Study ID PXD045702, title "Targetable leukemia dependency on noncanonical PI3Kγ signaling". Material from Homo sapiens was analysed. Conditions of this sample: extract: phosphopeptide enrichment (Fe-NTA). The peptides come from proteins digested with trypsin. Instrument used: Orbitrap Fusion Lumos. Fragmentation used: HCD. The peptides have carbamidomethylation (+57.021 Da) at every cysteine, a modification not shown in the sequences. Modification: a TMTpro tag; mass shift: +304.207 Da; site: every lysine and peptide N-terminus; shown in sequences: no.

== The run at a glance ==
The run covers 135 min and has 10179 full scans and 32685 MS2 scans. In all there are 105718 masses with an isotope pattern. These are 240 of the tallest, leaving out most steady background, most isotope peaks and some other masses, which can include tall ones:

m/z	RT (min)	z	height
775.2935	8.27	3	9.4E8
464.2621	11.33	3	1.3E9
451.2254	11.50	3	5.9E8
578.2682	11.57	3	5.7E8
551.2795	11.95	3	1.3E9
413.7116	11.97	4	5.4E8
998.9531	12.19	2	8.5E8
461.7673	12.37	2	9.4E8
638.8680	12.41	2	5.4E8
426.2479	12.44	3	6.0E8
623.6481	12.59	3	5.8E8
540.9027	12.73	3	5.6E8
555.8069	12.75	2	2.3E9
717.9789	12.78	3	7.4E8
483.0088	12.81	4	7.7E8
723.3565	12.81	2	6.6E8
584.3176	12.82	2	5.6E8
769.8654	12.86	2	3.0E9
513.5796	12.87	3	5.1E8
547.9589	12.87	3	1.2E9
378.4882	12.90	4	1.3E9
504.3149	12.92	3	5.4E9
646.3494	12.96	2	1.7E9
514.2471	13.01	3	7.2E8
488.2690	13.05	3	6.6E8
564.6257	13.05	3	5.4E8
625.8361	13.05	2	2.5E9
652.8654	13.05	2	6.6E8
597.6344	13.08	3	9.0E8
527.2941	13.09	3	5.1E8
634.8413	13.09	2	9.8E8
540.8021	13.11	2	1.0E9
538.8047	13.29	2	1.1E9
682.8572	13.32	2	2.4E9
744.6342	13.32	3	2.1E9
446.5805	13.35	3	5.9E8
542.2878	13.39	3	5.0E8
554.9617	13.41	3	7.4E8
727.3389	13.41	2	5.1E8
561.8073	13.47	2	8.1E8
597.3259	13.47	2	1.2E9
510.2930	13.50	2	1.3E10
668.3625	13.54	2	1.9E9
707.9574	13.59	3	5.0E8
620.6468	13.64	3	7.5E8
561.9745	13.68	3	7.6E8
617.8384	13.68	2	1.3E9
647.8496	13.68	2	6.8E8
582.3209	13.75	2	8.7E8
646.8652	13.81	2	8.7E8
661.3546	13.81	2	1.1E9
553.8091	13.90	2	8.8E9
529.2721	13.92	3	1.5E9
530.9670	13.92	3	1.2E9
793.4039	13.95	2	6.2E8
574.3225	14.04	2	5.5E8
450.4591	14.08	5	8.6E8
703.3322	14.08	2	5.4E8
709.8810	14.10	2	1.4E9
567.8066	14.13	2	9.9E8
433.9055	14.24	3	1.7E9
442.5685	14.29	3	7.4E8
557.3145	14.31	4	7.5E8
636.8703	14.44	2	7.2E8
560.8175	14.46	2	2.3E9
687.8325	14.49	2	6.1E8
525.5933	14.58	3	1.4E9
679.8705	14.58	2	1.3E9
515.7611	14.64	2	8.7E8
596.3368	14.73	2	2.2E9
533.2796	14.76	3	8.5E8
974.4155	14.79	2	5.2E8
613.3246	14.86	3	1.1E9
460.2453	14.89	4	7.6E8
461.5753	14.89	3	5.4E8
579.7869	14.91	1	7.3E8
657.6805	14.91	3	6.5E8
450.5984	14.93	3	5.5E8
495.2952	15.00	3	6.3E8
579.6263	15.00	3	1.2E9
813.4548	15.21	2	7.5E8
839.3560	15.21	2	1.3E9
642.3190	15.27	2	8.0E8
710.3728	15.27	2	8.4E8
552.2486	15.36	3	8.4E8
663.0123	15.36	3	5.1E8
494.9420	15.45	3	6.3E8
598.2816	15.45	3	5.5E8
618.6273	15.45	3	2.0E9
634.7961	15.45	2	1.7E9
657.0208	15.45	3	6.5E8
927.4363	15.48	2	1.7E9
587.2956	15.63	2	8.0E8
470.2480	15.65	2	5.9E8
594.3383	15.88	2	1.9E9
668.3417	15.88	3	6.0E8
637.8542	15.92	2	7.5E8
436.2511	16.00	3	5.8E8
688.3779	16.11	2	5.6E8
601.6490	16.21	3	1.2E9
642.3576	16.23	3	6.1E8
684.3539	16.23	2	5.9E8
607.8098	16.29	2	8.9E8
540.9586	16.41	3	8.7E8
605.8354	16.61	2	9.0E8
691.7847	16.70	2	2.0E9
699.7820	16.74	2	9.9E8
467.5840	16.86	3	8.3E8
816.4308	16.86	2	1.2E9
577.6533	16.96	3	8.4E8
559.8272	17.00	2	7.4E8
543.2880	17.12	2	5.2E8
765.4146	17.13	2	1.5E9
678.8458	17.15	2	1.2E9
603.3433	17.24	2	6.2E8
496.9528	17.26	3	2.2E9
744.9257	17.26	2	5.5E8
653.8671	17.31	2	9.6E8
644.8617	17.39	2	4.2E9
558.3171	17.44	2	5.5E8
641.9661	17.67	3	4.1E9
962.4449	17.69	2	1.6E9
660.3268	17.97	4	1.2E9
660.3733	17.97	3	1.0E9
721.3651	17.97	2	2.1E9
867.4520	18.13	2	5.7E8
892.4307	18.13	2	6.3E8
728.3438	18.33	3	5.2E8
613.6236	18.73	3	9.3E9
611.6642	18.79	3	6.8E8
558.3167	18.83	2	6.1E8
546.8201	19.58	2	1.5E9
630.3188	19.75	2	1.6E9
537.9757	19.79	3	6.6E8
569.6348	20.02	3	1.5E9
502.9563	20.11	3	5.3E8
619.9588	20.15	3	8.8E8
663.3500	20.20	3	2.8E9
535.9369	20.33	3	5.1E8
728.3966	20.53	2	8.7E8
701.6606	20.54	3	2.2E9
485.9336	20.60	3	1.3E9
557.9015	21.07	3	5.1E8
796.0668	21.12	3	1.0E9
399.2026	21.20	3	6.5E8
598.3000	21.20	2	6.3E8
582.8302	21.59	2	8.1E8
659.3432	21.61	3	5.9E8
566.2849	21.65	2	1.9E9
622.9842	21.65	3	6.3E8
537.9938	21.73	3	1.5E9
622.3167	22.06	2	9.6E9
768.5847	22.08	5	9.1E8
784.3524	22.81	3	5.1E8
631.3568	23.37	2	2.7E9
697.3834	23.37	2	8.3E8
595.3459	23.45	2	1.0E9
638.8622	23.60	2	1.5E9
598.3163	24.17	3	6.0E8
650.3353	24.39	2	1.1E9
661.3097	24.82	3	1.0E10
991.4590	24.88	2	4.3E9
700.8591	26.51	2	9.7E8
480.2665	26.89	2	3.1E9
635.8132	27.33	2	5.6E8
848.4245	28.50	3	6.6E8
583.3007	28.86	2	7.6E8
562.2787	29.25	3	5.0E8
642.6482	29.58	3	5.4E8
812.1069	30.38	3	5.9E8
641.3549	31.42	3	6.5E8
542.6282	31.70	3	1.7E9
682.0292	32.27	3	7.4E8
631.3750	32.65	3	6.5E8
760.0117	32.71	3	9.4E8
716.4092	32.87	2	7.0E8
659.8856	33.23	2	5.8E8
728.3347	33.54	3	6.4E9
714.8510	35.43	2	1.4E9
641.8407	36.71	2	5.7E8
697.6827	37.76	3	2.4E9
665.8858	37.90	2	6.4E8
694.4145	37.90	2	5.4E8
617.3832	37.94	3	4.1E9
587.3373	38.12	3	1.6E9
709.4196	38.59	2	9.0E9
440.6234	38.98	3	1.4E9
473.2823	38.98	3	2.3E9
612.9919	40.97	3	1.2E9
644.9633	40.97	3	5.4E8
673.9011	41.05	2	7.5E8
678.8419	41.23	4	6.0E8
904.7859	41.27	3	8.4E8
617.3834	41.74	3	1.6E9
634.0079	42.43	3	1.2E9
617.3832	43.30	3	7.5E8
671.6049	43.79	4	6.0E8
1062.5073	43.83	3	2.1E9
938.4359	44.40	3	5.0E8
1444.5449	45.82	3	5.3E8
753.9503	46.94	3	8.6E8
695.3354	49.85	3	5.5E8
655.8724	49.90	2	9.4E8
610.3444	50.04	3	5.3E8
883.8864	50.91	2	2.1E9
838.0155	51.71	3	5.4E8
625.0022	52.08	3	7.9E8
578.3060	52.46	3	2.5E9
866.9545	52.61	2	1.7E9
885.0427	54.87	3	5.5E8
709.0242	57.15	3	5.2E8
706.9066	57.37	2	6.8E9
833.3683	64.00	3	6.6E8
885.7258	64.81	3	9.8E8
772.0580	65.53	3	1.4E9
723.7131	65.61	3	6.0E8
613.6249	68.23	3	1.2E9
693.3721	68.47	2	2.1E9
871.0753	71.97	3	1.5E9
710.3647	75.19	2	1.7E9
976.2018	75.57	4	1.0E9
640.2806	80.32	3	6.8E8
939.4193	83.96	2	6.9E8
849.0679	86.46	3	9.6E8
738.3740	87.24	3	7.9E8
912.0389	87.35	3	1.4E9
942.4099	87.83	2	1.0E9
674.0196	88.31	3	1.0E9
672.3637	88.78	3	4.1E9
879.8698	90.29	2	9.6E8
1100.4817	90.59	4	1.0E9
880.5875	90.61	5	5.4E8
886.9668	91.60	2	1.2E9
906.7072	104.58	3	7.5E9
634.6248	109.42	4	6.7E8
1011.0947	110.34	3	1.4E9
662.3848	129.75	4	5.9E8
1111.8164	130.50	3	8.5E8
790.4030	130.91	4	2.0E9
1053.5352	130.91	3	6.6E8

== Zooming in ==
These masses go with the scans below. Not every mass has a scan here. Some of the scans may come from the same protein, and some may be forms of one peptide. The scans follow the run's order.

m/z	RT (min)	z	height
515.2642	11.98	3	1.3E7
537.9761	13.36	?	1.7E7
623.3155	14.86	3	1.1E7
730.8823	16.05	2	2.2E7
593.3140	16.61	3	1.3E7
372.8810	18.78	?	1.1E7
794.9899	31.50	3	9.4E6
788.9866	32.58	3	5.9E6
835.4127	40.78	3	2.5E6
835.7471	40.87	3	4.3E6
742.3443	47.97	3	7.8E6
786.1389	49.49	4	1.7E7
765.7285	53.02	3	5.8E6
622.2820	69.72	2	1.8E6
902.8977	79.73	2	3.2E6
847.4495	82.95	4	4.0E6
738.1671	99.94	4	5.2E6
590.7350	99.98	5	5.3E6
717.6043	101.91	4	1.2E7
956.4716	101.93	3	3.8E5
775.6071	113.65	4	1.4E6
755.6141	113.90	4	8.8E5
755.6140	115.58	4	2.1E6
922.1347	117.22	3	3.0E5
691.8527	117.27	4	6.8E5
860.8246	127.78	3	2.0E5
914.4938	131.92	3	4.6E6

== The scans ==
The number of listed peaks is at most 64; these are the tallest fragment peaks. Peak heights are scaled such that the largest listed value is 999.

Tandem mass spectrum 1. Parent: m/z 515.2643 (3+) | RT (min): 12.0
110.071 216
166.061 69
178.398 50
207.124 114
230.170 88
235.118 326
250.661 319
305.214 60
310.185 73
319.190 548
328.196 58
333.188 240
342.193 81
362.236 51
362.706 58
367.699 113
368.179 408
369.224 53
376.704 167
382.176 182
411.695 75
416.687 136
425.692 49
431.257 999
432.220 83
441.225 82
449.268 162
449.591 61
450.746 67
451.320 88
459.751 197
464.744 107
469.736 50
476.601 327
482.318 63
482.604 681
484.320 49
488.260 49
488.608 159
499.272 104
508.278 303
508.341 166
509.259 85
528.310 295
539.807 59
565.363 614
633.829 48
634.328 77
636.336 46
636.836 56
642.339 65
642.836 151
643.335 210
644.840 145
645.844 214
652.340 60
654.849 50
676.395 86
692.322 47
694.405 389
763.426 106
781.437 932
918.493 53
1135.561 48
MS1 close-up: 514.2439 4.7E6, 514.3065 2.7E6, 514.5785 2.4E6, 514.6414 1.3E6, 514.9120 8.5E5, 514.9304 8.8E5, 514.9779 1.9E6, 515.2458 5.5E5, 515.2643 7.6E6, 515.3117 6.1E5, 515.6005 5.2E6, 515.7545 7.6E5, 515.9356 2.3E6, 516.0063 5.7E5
Leading candidate: GS(ph)PHSEGGK - high
Fragment assignments: 110.071 (imm. H), 207.124 (internal PH-CO), 235.118 (internal PH), 305.214 (intact tag), 333.188 (b4-H3PO4++), 362.236 (b1), 376.704 (b5-H3PO4++), 382.176 (b4++), 416.687 (b5-H2O++), 425.692 (b5++), 431.257 (b2-H3PO4), 441.225 (b6-H3PO4++), 450.746 (y6-H2O++), 451.320 (y1), 459.751 (y6++), 469.736 (b7-H3PO4++), 482.604 (prec-H3PO4+++), 499.272 (y7-H2O++), 508.278 (y7++), 508.341 (y2), 509.259 (prec-H2O+++), 528.310 (b3-H3PO4), 565.363 (y3), 676.395 (y4-H2O), 694.405 (y4), 763.426 (y5-H2O), 781.437 (y5), 918.493 (y6)

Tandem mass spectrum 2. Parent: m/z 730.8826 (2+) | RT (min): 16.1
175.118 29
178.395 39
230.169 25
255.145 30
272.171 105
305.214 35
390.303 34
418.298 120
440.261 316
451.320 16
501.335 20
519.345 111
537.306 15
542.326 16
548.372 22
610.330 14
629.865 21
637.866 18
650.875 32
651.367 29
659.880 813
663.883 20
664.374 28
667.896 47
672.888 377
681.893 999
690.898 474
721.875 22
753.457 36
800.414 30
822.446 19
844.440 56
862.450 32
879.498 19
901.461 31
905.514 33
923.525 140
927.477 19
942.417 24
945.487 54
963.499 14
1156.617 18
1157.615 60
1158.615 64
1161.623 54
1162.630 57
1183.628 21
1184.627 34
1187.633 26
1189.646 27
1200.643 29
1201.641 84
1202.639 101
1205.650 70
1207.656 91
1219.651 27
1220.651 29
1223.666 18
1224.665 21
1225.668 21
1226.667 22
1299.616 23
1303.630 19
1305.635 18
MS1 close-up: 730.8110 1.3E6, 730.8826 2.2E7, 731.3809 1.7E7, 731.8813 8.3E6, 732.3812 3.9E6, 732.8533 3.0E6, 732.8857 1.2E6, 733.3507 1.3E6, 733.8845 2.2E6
Leading candidate: ITPHT(ph)SPAPR - low or ITPHTS(ph)PAPR - low
The site of the modification is ambiguous.
Fragment assignments for the first candidate: 175.118 (y1), 255.145 (y2-NH3), 272.171 (y2), 305.214 (intact tag), 390.303 (a1), 418.298 (b1), 440.261 (y4), 501.335 (b2-H2O), 519.345 (b2), 610.330 (y6-H3PO4), 681.893 (prec-H3PO4++), 721.875 (prec-H2O++), 753.457 (b4), 844.440 (y8-H3PO4), 923.525 (b6-H3PO4), 942.417 (y8), 945.487 (y9-H3PO4)

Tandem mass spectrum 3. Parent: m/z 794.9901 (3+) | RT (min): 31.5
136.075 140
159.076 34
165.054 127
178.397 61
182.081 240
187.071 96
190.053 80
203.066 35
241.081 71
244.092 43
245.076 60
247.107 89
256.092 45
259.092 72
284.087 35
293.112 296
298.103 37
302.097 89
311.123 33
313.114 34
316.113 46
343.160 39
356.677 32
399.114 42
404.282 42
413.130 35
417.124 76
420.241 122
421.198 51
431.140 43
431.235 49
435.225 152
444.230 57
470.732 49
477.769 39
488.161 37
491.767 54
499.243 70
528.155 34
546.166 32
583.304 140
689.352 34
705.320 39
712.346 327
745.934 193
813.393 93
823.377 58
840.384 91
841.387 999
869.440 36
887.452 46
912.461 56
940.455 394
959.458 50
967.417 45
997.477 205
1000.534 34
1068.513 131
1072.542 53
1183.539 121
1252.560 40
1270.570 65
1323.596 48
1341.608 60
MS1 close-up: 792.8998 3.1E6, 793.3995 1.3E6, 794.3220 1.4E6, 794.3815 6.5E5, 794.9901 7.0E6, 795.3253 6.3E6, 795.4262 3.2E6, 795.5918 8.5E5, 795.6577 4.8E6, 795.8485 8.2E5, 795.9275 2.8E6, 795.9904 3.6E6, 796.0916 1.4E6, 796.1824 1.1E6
Leading candidate: DYEEVGADSADGEDEGEEY - high
Fragment assignments: 136.075 (imm. Y), 159.076 (internal SA), 182.081 (y1), 187.071 (internal AD), 203.066 (internal DS), 241.081 (internal EE-H2O), 244.092 (internal GAD), 245.076 (internal ED), 259.092 (internal EE), 284.087 (internal DGE-H2O), 293.112 (y2-H2O), 298.103 (internal EGE-H2O), 302.097 (internal DGE), 311.123 (y2), 316.113 (internal EGE), 343.160 (internal VGAD), 417.124 (internal DGED), 420.241 (b1), 431.140 (internal GEDE), 583.304 (b2), 712.346 (b3), 813.393 (a4), 823.377 (b4-H2O), 841.387 (b4), 912.461 (a5), 940.455 (b5), 997.477 (b6), 1068.513 (b7), 1183.539 (b8), 1252.560 (b9-H2O), 1270.570 (b9), 1323.596 (b10-H2O), 1341.608 (b10)

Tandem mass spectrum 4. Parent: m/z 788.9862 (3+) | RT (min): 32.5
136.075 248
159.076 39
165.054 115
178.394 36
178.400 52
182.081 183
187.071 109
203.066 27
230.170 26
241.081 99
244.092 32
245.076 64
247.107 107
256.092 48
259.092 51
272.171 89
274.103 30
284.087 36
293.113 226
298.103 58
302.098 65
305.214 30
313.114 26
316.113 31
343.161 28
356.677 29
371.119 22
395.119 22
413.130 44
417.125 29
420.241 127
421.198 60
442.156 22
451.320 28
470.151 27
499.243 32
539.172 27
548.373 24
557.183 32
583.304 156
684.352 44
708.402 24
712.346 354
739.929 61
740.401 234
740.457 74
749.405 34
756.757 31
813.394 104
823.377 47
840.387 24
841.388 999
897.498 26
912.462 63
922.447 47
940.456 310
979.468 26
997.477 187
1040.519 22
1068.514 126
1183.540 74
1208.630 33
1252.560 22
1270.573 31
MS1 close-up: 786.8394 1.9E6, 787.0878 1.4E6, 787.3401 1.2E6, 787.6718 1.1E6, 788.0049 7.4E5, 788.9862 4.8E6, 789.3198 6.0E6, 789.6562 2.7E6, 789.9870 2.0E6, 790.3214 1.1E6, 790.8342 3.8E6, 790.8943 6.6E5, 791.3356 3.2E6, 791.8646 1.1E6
Leading candidate: DYEEVGADS(-h2o)ADGEDEGEEY - very low or DYEEVGADSADGEDEGEE(-h2o)Y - very low or DYEEVGADSADGE(-h2o)DEGEEY - very low or DYEEVGADSADGEDE(-h2o)GEEY - very low
The site of the modification is ambiguous.
Fragment assignments for the first candidate: 136.075 (imm. Y), 159.076 (internal AD-CO), 182.081 (y1), 187.071 (internal AD), 241.081 (internal EE-H2O), 244.092 (internal GAD), 245.076 (internal ED), 256.092 (internal ADS(-h2o)), 259.092 (internal EE), 284.087 (internal DGE-H2O), 293.113 (y2-H2O), 298.103 (internal EGE-H2O), 302.098 (internal DGE), 305.214 (intact tag), 313.114 (internal GADS(-h2o)), 316.113 (internal EGE), 343.161 (internal VGAD), 371.119 (internal DS(-h2o)AD), 417.125 (internal DGED), 420.241 (b1), 583.304 (b2), 684.352 (a3), 712.346 (b3), 813.394 (a4), 823.377 (b4-H2O), 841.388 (b4), 912.462 (a5), 922.447 (b5-H2O), 940.456 (b5), 979.468 (b6-H2O), 997.477 (b6), 1040.519 (a7), 1068.514 (b7), 1183.540 (b8), 1252.560 (b9)

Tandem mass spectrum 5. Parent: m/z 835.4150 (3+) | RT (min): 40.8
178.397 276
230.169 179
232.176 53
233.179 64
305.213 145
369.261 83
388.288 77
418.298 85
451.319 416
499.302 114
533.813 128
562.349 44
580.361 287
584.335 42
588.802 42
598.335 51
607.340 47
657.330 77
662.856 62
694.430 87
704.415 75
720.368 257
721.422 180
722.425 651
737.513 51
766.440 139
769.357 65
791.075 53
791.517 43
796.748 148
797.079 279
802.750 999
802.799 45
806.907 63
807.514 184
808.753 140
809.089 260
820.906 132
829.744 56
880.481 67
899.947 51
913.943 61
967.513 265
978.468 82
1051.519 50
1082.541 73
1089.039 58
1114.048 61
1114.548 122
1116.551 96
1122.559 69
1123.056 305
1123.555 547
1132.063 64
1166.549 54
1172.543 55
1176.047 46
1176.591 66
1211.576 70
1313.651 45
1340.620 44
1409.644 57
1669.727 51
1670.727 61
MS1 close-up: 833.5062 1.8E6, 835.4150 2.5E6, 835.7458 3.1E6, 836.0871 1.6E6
Leading candidate: KMES(ph)EEDSNWEK - high
Fragment assignments: 305.213 (intact tag), 369.261 (b1++), 451.319 (y1), 499.302 (b3++), 533.813 (b4-H3PO4++), 562.349 (y2-H2O), 580.361 (y2), 598.335 (b5-H3PO4++), 662.856 (b6-H3PO4++), 720.368 (b7-H3PO4++), 737.513 (b1), 766.440 (y3), 769.357 (b7++), 802.750 (prec-H3PO4+++), 820.906 (b9-H3PO4++), 880.481 (y4), 913.943 (b10-H3PO4++), 967.513 (y5), 978.468 (b11-H3PO4++), 1082.541 (y6), 1211.576 (y7), 1340.620 (y8), 1409.644 (y9-H3PO4), 1669.727 (y11-H3PO4), 1670.727 (y11-H3PO4 M+1)

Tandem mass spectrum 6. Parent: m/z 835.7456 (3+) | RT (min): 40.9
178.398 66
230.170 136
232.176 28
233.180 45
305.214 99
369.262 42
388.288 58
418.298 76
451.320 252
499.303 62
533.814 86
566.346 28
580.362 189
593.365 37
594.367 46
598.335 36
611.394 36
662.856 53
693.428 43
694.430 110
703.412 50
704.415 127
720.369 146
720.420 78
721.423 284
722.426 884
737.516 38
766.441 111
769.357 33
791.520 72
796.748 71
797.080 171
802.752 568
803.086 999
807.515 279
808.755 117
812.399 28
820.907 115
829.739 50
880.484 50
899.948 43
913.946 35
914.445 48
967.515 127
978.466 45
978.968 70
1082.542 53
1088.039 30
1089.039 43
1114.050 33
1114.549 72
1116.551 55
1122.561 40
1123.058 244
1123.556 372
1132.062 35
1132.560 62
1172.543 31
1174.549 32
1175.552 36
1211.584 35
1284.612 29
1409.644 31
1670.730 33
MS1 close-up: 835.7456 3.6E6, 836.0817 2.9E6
Leading candidate: KMES(ph)EEDSNWEK at M+1 - high
Fragment assignments: 305.214 (intact tag), 369.262 (b1++), 451.320 (y1), 499.303 (b3++), 533.814 (b4-H3PO4++), 580.362 (y2), 598.335 (b5-H3PO4++), 662.856 (b6-H3PO4++), 720.369 (b7-H3PO4++), 737.516 (b1), 766.441 (y3), 769.357 (b7++), 802.752 (prec-H3PO4+++), 803.086 (prec-H3PO4+++ M+1), 820.907 (b9-H3PO4++), 829.739 (prec-NH3+++), 880.484 (y4), 913.946 (b10-H3PO4++), 914.445 (b10-H3PO4++ M+1), 967.515 (y5), 978.466 (b11-H3PO4++), 978.968 (b11-H3PO4++ M+1), 1082.542 (y6), 1211.584 (y7), 1409.644 (y9-H3PO4)

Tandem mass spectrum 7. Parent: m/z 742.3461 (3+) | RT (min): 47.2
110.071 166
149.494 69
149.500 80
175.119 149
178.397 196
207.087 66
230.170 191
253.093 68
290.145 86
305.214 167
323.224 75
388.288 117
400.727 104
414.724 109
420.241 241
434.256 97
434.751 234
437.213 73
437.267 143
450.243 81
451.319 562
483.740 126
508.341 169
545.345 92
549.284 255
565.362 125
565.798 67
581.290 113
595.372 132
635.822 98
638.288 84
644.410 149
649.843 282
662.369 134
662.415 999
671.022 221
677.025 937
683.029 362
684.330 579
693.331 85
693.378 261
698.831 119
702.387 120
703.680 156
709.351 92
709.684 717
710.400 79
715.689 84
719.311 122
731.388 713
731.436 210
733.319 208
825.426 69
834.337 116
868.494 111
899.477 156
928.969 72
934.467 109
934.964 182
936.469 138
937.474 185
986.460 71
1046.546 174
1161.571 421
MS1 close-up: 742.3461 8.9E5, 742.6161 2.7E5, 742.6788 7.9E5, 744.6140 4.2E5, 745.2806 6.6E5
Leading candidate: EDLS(ph)PAFDHS(ph)PNK - high
Fragment assignments: 110.071 (imm. H), 253.093 (internal DH), 305.214 (intact tag), 434.256 (b1), 434.751 (y5-H3PO4++), 451.319 (y1), 483.740 (y5++), 549.284 (b2), 565.362 (y2), 565.798 (y7-H3PO4++), 649.843 (y9-H3PO4++), 662.369 (b3), 662.415 (y3), 698.831 (y9++), 709.684 (prec-H3PO4+++), 731.388 (b4-H3PO4), 731.436 (y4-H3PO4), 733.319 (b10-H3PO4++), 868.494 (y5-H3PO4), 899.477 (b6-H3PO4), 1046.546 (b7-H3PO4), 1161.571 (b8-H3PO4)

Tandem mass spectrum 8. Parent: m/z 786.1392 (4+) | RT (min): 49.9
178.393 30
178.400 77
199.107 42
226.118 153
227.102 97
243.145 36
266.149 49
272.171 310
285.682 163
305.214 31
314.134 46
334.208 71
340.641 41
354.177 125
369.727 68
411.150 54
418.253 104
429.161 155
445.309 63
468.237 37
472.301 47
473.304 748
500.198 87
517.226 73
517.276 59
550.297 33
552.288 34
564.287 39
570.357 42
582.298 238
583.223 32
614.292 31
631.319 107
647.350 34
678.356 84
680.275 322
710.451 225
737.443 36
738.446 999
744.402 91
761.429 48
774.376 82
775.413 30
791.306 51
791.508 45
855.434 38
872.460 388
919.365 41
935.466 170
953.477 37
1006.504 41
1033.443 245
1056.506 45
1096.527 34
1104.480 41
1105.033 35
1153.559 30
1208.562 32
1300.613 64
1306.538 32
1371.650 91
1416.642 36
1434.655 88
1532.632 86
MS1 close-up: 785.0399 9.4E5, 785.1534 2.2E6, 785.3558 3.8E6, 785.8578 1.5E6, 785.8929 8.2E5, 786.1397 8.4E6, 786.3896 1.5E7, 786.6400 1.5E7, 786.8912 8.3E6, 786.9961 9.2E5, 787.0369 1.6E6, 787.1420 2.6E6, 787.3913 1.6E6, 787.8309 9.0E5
Leading candidate: PAPPAPPPPQNLQPESDAPQQPGSS(ph)PR - medium or PAPPAPPPPQNLQPESDAPQQPGS(ph)SPR - very low
The site of the modification is ambiguous.
Fragment assignments for the first candidate: 199.107 (internal PE-CO), 226.118 (internal PQ), 227.102 (internal PE), 266.149 (internal APP), 272.171 (y2), 305.214 (intact tag), 314.134 (internal PES), 340.641 (y6++), 354.177 (internal PQQ), 429.161 (internal PESD), 445.309 (a2), 468.237 (y9-H3PO4++), 473.304 (b2), 500.198 (internal PESDA), 517.226 (y9++), 517.276 (internal PPPPQ), 550.297 (internal PPQNL), 570.357 (b3), 582.298 (y6-H3PO4), 583.223 (y5), 631.319 (internal PPPPQN), 647.350 (internal PPPQNL), 678.356 (internal PPQNLQ), 680.275 (y6), 710.451 (a5), 738.446 (b5), 791.306 (y7-NH3), 919.365 (y8-NH3), 935.466 (y9-H3PO4), 1006.504 (y10-H3PO4), 1033.443 (y9), 1056.506 (y20-H3PO4++), 1104.480 (y10), 1105.033 (y21-H3PO4++), 1153.559 (y22-H3PO4++), 1208.562 (y12-H3PO4), 1306.538 (y12), 1434.655 (y14-H3PO4), 1532.632 (y14)

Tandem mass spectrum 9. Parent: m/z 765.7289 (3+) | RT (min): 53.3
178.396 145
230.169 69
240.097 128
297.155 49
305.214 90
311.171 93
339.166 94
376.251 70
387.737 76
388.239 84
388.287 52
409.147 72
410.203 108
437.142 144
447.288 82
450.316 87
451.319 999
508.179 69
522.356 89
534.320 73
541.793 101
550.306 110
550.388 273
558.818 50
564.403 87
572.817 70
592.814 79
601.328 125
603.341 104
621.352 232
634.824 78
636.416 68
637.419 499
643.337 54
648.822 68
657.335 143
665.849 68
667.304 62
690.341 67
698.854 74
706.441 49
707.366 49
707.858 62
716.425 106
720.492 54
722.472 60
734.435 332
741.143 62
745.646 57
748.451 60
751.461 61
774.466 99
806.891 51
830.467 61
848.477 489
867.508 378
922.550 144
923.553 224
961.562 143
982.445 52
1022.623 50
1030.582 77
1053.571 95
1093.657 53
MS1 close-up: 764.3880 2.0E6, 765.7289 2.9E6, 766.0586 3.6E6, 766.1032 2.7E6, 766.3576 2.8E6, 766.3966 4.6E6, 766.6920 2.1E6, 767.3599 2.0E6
Leading candidate: AASSLNLS(ph)NGETESVK - high
Fragment assignments: 305.214 (intact tag), 376.251 (b1), 447.288 (b2), 451.319 (y1), 534.320 (b3), 550.388 (y2), 603.341 (b4-H2O), 621.352 (b4), 637.419 (y3), 706.441 (a5), 716.425 (b5-H2O), 734.435 (b5), 748.451 (y4-H2O), 830.467 (b6-H2O), 848.477 (b6), 867.508 (y5), 961.562 (b7), 1030.582 (b8-H3PO4), 1053.571 (y7)

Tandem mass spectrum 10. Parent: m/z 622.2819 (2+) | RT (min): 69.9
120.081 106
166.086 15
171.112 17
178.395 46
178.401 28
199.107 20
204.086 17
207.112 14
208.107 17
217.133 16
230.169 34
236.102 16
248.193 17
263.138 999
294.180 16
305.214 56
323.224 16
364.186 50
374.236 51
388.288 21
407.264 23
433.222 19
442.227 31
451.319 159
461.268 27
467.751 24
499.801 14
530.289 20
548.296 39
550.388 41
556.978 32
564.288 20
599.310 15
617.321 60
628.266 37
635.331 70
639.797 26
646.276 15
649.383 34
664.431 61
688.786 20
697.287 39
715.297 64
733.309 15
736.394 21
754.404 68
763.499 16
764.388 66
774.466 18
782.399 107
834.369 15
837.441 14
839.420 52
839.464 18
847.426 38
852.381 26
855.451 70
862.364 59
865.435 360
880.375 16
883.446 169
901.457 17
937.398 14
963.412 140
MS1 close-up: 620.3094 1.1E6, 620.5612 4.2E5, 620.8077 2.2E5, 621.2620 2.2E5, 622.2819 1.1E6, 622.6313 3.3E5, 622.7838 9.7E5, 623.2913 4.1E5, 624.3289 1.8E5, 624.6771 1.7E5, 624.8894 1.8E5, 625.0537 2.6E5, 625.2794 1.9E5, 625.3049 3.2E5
Leading candidate: S(ph)SSSFTPF - medium or SS(ph)SSFTPF - very low
The site of the modification is ambiguous.
Fragment assignments for the first candidate: 120.081 (imm. F), 166.086 (y1), 171.112 (internal TP-CO), 199.107 (internal TP), 263.138 (y2), 305.214 (intact tag), 364.186 (y3), 461.268 (b2-H3PO4), 548.296 (b3-H3PO4), 628.266 (b3-H2O), 635.331 (b4-H3PO4), 646.276 (b3), 715.297 (b4-H2O), 733.309 (b4), 782.399 (b5-H3PO4), 852.381 (a5), 862.364 (b5-H2O), 880.375 (b5), 883.446 (b6-H3PO4), 963.412 (b6-H2O)

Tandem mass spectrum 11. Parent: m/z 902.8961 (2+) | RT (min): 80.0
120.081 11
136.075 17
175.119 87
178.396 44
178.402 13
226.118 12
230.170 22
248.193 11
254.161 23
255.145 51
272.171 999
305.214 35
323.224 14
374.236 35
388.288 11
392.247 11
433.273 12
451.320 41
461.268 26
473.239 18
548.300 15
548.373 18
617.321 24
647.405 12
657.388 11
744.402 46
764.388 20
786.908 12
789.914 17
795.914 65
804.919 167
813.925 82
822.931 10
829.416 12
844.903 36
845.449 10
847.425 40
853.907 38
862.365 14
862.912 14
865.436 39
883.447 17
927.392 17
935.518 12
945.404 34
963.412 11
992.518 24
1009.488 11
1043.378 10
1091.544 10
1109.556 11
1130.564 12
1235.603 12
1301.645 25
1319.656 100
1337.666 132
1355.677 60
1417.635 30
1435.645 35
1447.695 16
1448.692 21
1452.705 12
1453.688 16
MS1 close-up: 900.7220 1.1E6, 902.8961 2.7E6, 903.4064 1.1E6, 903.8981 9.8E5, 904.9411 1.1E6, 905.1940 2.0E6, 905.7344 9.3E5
Leading candidate: S(ph)SSS(ph)FTPFIDPR - low or SS(ph)SS(ph)FTPFIDPR - very low or SSS(ph)S(ph)FTPFIDPR - very low
The site of the modification is ambiguous.
Fragment assignments for the first candidate: 120.081 (imm. F), 175.119 (y1), 254.161 (y2-H2O), 255.145 (y2-NH3), 272.171 (y2), 305.214 (intact tag), 461.268 (b2-H3PO4), 473.239 (internal PFID), 548.300 (b3-H3PO4), 744.402 (y6), 845.449 (y7), 853.907 (prec-H3PO4++), 862.365 (b5-H3PO4), 963.412 (b6-H3PO4), 992.518 (y8), 1043.378 (b6-H2O), 1235.603 (y11-H3PO4), 1435.645 (b10-H3PO4)

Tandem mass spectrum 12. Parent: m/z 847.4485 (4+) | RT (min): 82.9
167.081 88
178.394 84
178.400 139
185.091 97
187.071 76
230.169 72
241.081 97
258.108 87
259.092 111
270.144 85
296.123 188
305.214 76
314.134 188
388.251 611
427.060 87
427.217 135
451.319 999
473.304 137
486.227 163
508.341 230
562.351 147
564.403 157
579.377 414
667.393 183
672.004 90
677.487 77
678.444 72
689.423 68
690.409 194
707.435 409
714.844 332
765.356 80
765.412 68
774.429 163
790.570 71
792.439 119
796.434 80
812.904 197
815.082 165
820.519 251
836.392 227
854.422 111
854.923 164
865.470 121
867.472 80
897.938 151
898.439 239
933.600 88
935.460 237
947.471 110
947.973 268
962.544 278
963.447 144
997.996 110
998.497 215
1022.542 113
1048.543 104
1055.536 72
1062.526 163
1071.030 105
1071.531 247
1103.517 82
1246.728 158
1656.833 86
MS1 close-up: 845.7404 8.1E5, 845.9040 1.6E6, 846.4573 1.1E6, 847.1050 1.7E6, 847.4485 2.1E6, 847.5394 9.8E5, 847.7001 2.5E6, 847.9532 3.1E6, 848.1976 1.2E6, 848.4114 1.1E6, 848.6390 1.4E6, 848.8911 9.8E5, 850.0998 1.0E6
Leading candidate: T(ph)PPTANHPVEPVTSVTQPSELLQQK - fairly high
Fragment assignments: 167.081 (internal PS-H2O), 185.091 (internal PS), 270.144 (internal PTA), 296.123 (internal PSE-H2O), 305.214 (intact tag), 314.134 (internal PSE), 427.217 (internal EPVT), 451.319 (y1), 486.227 (b1), 562.351 (y2-NH3), 579.377 (y2), 689.423 (y3-H2O), 690.409 (y3-NH3), 707.435 (y3), 714.844 (b10++), 812.904 (b12++), 820.519 (y4), 854.422 (b13-H2O++), 854.923 (b13-NH3++), 897.938 (b14-H2O++), 898.439 (b14-NH3++), 933.600 (y5), 947.471 (b15-H2O++), 947.973 (b15-NH3++), 997.996 (b16-H2O++), 998.497 (b16-NH3++), 1062.526 (b17-NH3++), 1071.030 (b17++), 1071.531 (b17++ M+1), 1103.517 (b7), 1246.728 (y8)

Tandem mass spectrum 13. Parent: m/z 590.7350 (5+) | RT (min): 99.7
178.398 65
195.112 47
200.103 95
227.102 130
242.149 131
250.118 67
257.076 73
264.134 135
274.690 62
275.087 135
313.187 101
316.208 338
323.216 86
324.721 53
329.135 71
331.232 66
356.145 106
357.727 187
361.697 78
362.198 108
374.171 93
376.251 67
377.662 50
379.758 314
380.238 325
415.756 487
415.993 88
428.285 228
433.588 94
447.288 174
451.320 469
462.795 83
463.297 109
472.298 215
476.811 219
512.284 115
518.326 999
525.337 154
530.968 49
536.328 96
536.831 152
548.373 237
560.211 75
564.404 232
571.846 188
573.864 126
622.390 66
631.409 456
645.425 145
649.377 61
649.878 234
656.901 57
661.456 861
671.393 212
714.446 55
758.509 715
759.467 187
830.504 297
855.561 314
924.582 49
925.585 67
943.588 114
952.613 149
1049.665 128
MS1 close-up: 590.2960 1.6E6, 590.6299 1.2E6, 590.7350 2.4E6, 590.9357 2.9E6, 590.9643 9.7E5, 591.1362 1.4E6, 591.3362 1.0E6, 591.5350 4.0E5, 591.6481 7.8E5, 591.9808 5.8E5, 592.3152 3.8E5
Leading candidate: AAALQALQAQAPTS(ph)PPPPPPPLK - fairly high
Fragment assignments: 195.112 (internal PP), 200.103 (internal QA), 242.149 (internal LQ), 313.187 (internal ALQ), 331.232 (y3++), 376.251 (b1), 379.758 (y4++), 428.285 (y5++), 447.288 (b2), 451.320 (y1), 476.811 (y6++), 518.326 (b3), 525.337 (y7++), 560.211 (internal PTS(ph)PP), 564.404 (y2), 573.864 (y8++), 622.390 (y9++), 631.409 (b4), 656.901 (y10-H3PO4++), 661.456 (y3), 758.509 (y4), 759.467 (b5), 830.504 (b6), 855.561 (y5), 925.585 (b7-H2O), 943.588 (b7), 952.613 (y6), 1049.665 (y7)

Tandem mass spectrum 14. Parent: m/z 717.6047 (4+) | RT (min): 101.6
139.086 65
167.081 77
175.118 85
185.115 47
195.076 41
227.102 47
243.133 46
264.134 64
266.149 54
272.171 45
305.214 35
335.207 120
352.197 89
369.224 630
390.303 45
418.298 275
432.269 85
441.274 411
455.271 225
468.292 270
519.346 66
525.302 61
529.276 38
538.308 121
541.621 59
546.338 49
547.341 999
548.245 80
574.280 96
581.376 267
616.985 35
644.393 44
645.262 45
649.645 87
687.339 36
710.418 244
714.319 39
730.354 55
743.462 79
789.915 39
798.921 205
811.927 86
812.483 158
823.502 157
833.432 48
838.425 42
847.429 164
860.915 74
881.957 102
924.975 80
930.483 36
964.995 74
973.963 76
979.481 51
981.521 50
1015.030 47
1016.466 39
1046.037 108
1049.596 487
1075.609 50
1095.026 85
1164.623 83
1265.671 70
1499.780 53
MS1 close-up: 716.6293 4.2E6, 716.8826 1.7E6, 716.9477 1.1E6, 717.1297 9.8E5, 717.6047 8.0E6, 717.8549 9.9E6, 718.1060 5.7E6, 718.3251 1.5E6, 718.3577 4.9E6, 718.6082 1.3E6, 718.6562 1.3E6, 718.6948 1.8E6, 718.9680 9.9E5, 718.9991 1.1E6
Leading candidate: LEPVS(ph)PPS(ph)PPHTDPELELVPPR - high
Fragment assignments: 175.118 (y1), 185.115 (y3++), 227.102 (internal EP), 243.133 (internal EL), 272.171 (y2), 305.214 (intact tag), 352.197 (y3-NH3), 369.224 (y3), 390.303 (a1), 418.298 (b1), 468.292 (y4), 519.346 (a2), 525.302 (y9++), 547.341 (b2), 548.245 (internal PPHTD), 581.376 (y5), 644.393 (b3), 710.418 (y6), 743.462 (b4), 789.915 (y14-H2O++), 798.921 (y14++), 812.483 (b5-H3PO4), 823.502 (y7), 833.432 (y15-H3PO4++), 860.915 (b13-H3PO4++), 881.957 (y16-H3PO4++), 930.483 (y17-H3PO4++), 973.963 (b15-H3PO4++), 979.481 (y17++), 1049.596 (y9), 1095.026 (b17-H3PO4++), 1164.623 (y10), 1265.671 (y11), 1499.780 (y13)

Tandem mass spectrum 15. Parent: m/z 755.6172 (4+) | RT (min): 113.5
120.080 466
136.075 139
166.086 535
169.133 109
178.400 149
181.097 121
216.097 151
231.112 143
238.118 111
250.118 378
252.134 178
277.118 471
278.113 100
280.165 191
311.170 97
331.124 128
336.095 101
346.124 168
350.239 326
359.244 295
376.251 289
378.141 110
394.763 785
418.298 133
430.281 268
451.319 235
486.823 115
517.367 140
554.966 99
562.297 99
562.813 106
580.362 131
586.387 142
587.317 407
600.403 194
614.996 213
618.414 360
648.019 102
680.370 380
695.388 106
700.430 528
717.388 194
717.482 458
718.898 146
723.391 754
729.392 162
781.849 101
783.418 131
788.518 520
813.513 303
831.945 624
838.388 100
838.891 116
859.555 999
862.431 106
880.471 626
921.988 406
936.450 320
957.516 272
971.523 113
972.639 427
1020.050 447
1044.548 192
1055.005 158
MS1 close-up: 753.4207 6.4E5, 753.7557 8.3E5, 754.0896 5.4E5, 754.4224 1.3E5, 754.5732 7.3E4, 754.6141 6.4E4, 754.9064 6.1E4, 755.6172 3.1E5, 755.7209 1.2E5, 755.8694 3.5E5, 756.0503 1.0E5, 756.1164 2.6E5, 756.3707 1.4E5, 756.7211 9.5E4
Leading candidate: IVTVAAIS(ph)QDSNPATPNVSTNMEEF - very low or IVTVAAISQDSNPAT(ph)PNVSTNMEEF - very low or IVTVAAISQDSNPATPNVS(ph)TNMEEF - very low or IVTVAAISQDS(ph)NPATPNVSTNMEEF - very low
The site of the modification is ambiguous.
Fragment assignments for the first candidate: 120.080 (imm. F), 166.086 (y1), 277.118 (y2-H2O), 311.170 (internal PNV), 331.124 (internal QDS), 418.298 (b1), 517.367 (b2), 600.403 (b3-H2O), 618.414 (b3), 717.482 (b4), 788.518 (b5), 859.555 (b6), 972.639 (b7)

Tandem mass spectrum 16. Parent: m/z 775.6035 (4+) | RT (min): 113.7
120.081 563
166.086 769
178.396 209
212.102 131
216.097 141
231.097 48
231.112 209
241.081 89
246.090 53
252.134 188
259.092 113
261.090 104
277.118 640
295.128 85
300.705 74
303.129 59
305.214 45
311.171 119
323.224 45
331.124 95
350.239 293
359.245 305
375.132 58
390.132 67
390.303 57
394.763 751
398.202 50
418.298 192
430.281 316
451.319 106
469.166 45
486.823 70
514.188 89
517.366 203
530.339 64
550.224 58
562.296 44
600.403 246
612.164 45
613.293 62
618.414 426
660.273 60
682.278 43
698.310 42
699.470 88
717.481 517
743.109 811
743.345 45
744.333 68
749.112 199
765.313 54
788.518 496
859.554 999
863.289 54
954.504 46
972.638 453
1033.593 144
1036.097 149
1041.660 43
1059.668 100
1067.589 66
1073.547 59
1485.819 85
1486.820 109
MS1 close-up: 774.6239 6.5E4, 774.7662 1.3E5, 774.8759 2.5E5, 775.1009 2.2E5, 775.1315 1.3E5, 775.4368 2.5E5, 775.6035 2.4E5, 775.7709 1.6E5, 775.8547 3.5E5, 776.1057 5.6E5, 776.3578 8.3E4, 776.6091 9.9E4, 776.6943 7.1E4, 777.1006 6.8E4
Leading candidate: IVTVAAISQDSNPAT(ph)PNVS(ph)TNMEEF - very low or IVTVAAISQDS(ph)NPAT(ph)PNVSTNMEEF - very low or IVTVAAISQDS(ph)NPATPNVS(ph)TNMEEF - very low or IVTVAAISQDSNPAT(ph)PNVST(ph)NMEEF - very low
The site of the modification is ambiguous.
Fragment assignments for the first candidate: 120.081 (imm. F), 166.086 (y1), 212.102 (internal NP), 216.097 (internal SQ), 231.097 (internal EE-CO), 241.081 (internal EE-H2O), 246.090 (internal NM), 259.092 (internal EE), 261.090 (internal ME), 277.118 (y2-H2O), 295.128 (y2), 305.214 (intact tag), 311.171 (internal PNV), 331.124 (internal SQD), 375.132 (internal NME), 390.132 (internal MEE), 390.303 (a1), 418.298 (b1), 517.366 (b2), 600.403 (b3-H2O), 618.414 (b3), 660.273 (internal PAT(ph)PNV), 699.470 (b4-H2O), 717.481 (b4), 788.518 (b5), 859.554 (b6), 972.638 (b7), 1041.660 (b8-H2O), 1059.668 (b8), 1485.819 (b12-H2O), 1486.820 (b12-H2O M+1)

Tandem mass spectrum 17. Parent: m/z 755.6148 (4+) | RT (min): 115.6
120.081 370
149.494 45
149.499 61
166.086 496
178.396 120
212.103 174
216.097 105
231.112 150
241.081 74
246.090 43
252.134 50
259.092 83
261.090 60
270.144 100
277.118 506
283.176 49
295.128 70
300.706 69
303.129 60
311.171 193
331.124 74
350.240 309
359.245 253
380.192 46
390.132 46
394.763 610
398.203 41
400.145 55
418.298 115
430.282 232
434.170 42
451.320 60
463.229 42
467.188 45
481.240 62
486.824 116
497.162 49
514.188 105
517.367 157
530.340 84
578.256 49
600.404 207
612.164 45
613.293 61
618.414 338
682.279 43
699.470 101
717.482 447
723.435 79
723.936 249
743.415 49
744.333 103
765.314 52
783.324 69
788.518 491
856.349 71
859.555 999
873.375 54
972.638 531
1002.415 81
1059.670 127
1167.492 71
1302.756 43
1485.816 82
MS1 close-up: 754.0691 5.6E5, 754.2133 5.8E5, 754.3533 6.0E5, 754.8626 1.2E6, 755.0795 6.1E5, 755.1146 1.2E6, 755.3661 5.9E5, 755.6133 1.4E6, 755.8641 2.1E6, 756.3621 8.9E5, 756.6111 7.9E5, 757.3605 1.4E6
Leading candidate: IVTVAAISQDS(ph)NPATPNVSTNMEEF - medium or IVTVAAISQDSNPAT(ph)PNVSTNMEEF - very low
The site of the modification is ambiguous.
Fragment assignments for the first candidate: 120.081 (imm. F), 166.086 (y1), 212.103 (internal NP), 216.097 (internal SQ), 241.081 (internal EE-H2O), 246.090 (internal NM), 252.134 (internal PAT-H2O), 259.092 (internal EE), 261.090 (internal ME), 270.144 (internal PAT), 277.118 (y2-H2O), 295.128 (y2), 303.129 (internal STN), 311.171 (internal PNV), 331.124 (internal SQD), 390.132 (internal MEE), 398.203 (internal PNVS), 418.298 (b1), 434.170 (internal STNM), 481.240 (internal PATPN), 517.367 (b2), 600.404 (b3-H2O), 613.293 (internal PNVSTN), 618.414 (b3), 699.470 (b4-H2O), 717.482 (b4), 788.518 (b5), 859.555 (b6), 972.638 (b7), 1059.670 (b8), 1167.492 (y10), 1302.756 (b10), 1485.816 (b12-H3PO4)

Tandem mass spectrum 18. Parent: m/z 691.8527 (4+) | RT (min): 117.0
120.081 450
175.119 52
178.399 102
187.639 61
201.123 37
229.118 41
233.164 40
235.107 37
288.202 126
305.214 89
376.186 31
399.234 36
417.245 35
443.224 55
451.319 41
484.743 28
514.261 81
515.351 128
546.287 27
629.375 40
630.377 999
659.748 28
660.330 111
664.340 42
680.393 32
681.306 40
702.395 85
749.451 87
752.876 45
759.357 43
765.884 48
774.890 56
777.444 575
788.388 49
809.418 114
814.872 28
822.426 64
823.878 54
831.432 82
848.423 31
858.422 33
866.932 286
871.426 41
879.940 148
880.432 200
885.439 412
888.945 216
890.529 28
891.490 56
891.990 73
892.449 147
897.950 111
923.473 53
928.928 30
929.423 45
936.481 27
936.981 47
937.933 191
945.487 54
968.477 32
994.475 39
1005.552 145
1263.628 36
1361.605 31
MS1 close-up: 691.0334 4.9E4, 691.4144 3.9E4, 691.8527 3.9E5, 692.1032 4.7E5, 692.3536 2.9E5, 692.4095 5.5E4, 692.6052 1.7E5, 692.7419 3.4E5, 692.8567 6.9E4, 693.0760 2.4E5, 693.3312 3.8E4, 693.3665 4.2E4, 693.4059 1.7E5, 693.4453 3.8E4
Leading candidate: PLDFLDLERPPTT(ph)PQNEEIR - high
Fragment assignments: 120.081 (imm. F), 175.119 (y1), 201.123 (internal LD-CO), 229.118 (internal LD), 288.202 (y2), 305.214 (intact tag), 376.186 (internal LDF), 399.234 (y3-H2O), 417.245 (y3), 443.224 (y7++), 484.743 (y8-H3PO4++), 514.261 (internal DLER), 515.351 (b2), 546.287 (y4), 630.377 (b3), 660.330 (y5), 681.306 (y11++), 702.395 (b9++), 749.451 (a4), 759.357 (y12++), 774.890 (y13-H3PO4++), 777.444 (b4), 788.388 (y6), 814.872 (y13-H2O++), 823.878 (y13++), 831.432 (y14-H3PO4++), 885.439 (y7), 888.945 (y15-H3PO4++), 890.529 (b5), 891.490 (b13-H3PO4++), 891.990 (b13-H3PO4++ M+1), 928.928 (y15-H2O++), 929.423 (y15-NH3++), 937.933 (y15++), 945.487 (y16-H3PO4++), 968.477 (y8-H3PO4), 994.475 (y16++), 1005.552 (b6), 1263.628 (y11-H3PO4), 1361.605 (y11)

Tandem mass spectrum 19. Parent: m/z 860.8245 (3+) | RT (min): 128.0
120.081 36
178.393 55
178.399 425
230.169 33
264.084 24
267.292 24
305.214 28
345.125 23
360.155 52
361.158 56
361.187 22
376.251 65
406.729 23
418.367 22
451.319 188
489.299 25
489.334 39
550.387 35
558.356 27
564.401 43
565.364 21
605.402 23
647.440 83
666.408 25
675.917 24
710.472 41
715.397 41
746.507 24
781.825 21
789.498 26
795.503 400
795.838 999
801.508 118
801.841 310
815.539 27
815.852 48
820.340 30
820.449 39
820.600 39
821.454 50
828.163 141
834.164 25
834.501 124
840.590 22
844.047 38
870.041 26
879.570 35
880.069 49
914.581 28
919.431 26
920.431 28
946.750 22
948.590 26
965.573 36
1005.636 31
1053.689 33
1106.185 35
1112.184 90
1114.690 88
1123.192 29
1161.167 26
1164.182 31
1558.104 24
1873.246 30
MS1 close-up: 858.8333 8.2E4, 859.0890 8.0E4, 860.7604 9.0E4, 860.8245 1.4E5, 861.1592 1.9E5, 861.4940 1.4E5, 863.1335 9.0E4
Leading candidate: ALS(ph)S(ph)AGPIPIRPPIVPVK - high
Fragment assignments: 305.214 (intact tag), 376.251 (b1), 451.319 (y1), 489.334 (b2), 550.387 (y2), 558.356 (b3-H3PO4), 605.402 (y8++), 647.440 (y3), 710.472 (y10++), 715.397 (b11-H3PO4++), 746.507 (y4), 815.539 (y12++), 828.163 (prec-H3PO4+++), 844.047 (y13++), 879.570 (y14++), 880.069 (y14++ M+1), 1053.689 (y7)

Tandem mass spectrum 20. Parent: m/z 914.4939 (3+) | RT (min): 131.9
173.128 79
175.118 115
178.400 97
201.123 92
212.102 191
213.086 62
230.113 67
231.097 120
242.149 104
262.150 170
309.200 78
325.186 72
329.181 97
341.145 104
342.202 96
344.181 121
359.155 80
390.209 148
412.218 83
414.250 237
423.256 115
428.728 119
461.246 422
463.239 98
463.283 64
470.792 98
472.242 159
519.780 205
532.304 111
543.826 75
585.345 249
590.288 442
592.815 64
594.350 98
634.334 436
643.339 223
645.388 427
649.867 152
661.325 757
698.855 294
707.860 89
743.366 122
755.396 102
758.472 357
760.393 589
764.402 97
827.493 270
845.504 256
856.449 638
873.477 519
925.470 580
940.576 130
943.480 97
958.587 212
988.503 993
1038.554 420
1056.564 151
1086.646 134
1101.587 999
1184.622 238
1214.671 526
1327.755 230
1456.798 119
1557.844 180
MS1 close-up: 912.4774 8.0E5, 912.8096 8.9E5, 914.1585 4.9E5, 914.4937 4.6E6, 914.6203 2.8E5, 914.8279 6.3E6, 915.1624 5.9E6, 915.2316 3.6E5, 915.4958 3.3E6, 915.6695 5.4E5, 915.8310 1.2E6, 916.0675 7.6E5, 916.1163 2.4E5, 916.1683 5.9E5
Leading candidate: SAS(ph)LLSLQTELLLDLVAEAQSR - fairly high
Fragment assignments: 173.128 (internal LS-CO), 175.118 (y1), 201.123 (internal LS), 212.102 (internal QT-H2O), 213.086 (internal TE-H2O), 230.113 (internal QT), 231.097 (internal TE), 242.149 (internal LQ), 262.150 (y2), 329.181 (internal SLQ), 341.145 (internal QTE-H2O), 342.202 (internal LLD), 344.181 (internal TEL), 359.155 (internal QTE), 390.209 (y3), 428.728 (y8-NH3++), 461.246 (y4), 463.283 (b2), 472.242 (internal LQTE), 532.304 (b3-H3PO4), 590.288 (y5), 645.388 (b4-H3PO4), 661.325 (y6), 743.366 (b4), 758.472 (b5-H3PO4), 760.393 (y7), 845.504 (b6-H3PO4), 856.449 (b5), 873.477 (y8), 925.470 (b6-H2O), 943.480 (b6), 958.587 (b7-H3PO4), 988.503 (y9), 1038.554 (b7-H2O), 1056.564 (b7), 1086.646 (b8-H3PO4), 1101.587 (y10), 1184.622 (b8), 1214.671 (y11), 1327.755 (y12), 1456.798 (y13), 1557.844 (y14)

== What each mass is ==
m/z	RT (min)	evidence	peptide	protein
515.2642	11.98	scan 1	GS(ph)PHSEGGK	NCOR2
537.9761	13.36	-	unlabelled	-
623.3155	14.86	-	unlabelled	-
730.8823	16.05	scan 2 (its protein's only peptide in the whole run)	ITPHT(ph)SPAPR (site uncertain)	PAN3 (rests on one peptide)
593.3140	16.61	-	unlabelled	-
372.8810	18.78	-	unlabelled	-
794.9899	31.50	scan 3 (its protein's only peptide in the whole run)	DYEEVGADSADGEDEGEEY	TUBA1C (rests on one peptide)
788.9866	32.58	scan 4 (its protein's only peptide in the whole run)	DYEEVGADS(-h2o)ADGEDEGEEY (only a guess)	TUBA1C, if the peptide is right (rests on one peptide)
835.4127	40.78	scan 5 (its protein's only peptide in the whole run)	KMES(ph)EEDSNWEK	GOLPH3L (rests on one peptide)
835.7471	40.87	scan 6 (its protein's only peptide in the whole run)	KMES(ph)EEDSNWEK at M+1	GOLPH3L (rests on one peptide)
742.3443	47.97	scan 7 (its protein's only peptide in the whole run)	EDLS(ph)PAFDHS(ph)PNK	PTPN2 (rests on one peptide)
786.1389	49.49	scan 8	PAPPAPPPPQNLQPESDAPQQPGSS(ph)PR (site uncertain)	NCOR2
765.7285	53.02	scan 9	AASSLNLS(ph)NGETESVK	MAP4K4
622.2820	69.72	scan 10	S(ph)SSSFTPF (site uncertain)	MAP4K4
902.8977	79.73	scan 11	S(ph)SSS(ph)FTPFIDPR (site uncertain)	MAP4K4
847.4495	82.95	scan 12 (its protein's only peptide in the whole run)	T(ph)PPTANHPVEPVTSVTQPSELLQQK	SEC24B (rests on one peptide)
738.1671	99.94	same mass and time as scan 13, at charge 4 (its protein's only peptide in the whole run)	AAALQALQAQAPTS(ph)PPPPPPPLK	ZNF579 (rests on one peptide)
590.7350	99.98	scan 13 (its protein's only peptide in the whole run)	AAALQALQAQAPTS(ph)PPPPPPPLK	ZNF579 (rests on one peptide)
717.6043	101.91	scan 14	LEPVS(ph)PPS(ph)PPHTDPELELVPPR	NCOR2
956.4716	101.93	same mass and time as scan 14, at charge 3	LEPVS(ph)PPS(ph)PPHTDPELELVPPR	NCOR2
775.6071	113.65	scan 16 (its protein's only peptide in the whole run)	IVTVAAISQDSNPAT(ph)PNVS(ph)TNMEEF (only a guess)	SP4, if the peptide is right (rests on one peptide)
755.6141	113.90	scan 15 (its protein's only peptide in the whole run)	IVTVAAIS(ph)QDSNPATPNVSTNMEEF (only a guess)	SP4, if the peptide is right (rests on one peptide)
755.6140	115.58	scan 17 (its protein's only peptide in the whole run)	IVTVAAISQDS(ph)NPATPNVSTNMEEF (site uncertain)	SP4 (rests on one peptide)
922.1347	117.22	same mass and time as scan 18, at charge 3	PLDFLDLERPPTT(ph)PQNEEIR	MFF
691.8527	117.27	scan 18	PLDFLDLERPPTT(ph)PQNEEIR	MFF
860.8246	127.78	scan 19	ALS(ph)S(ph)AGPIPIRPPIVPVK	MTSS2
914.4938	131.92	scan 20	SAS(ph)LLSLQTELLLDLVAEAQSR	GPSM3

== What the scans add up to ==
- Scans 1, 8 and 14: 3 peptides of Nuclear receptor corepressor 2 (NCOR2, Q9Y618). These scans cover residues 145-166, 994-1020 and 2193-2201 of its 2514 residues.
- Scans 9, 10 and 11: 3 peptides of Mitogen-activated protein kinase kinase kinase kinase 4 (MAP4K4, O95819). These scans cover residues 798-813 and 852-863 of its 1239 residues.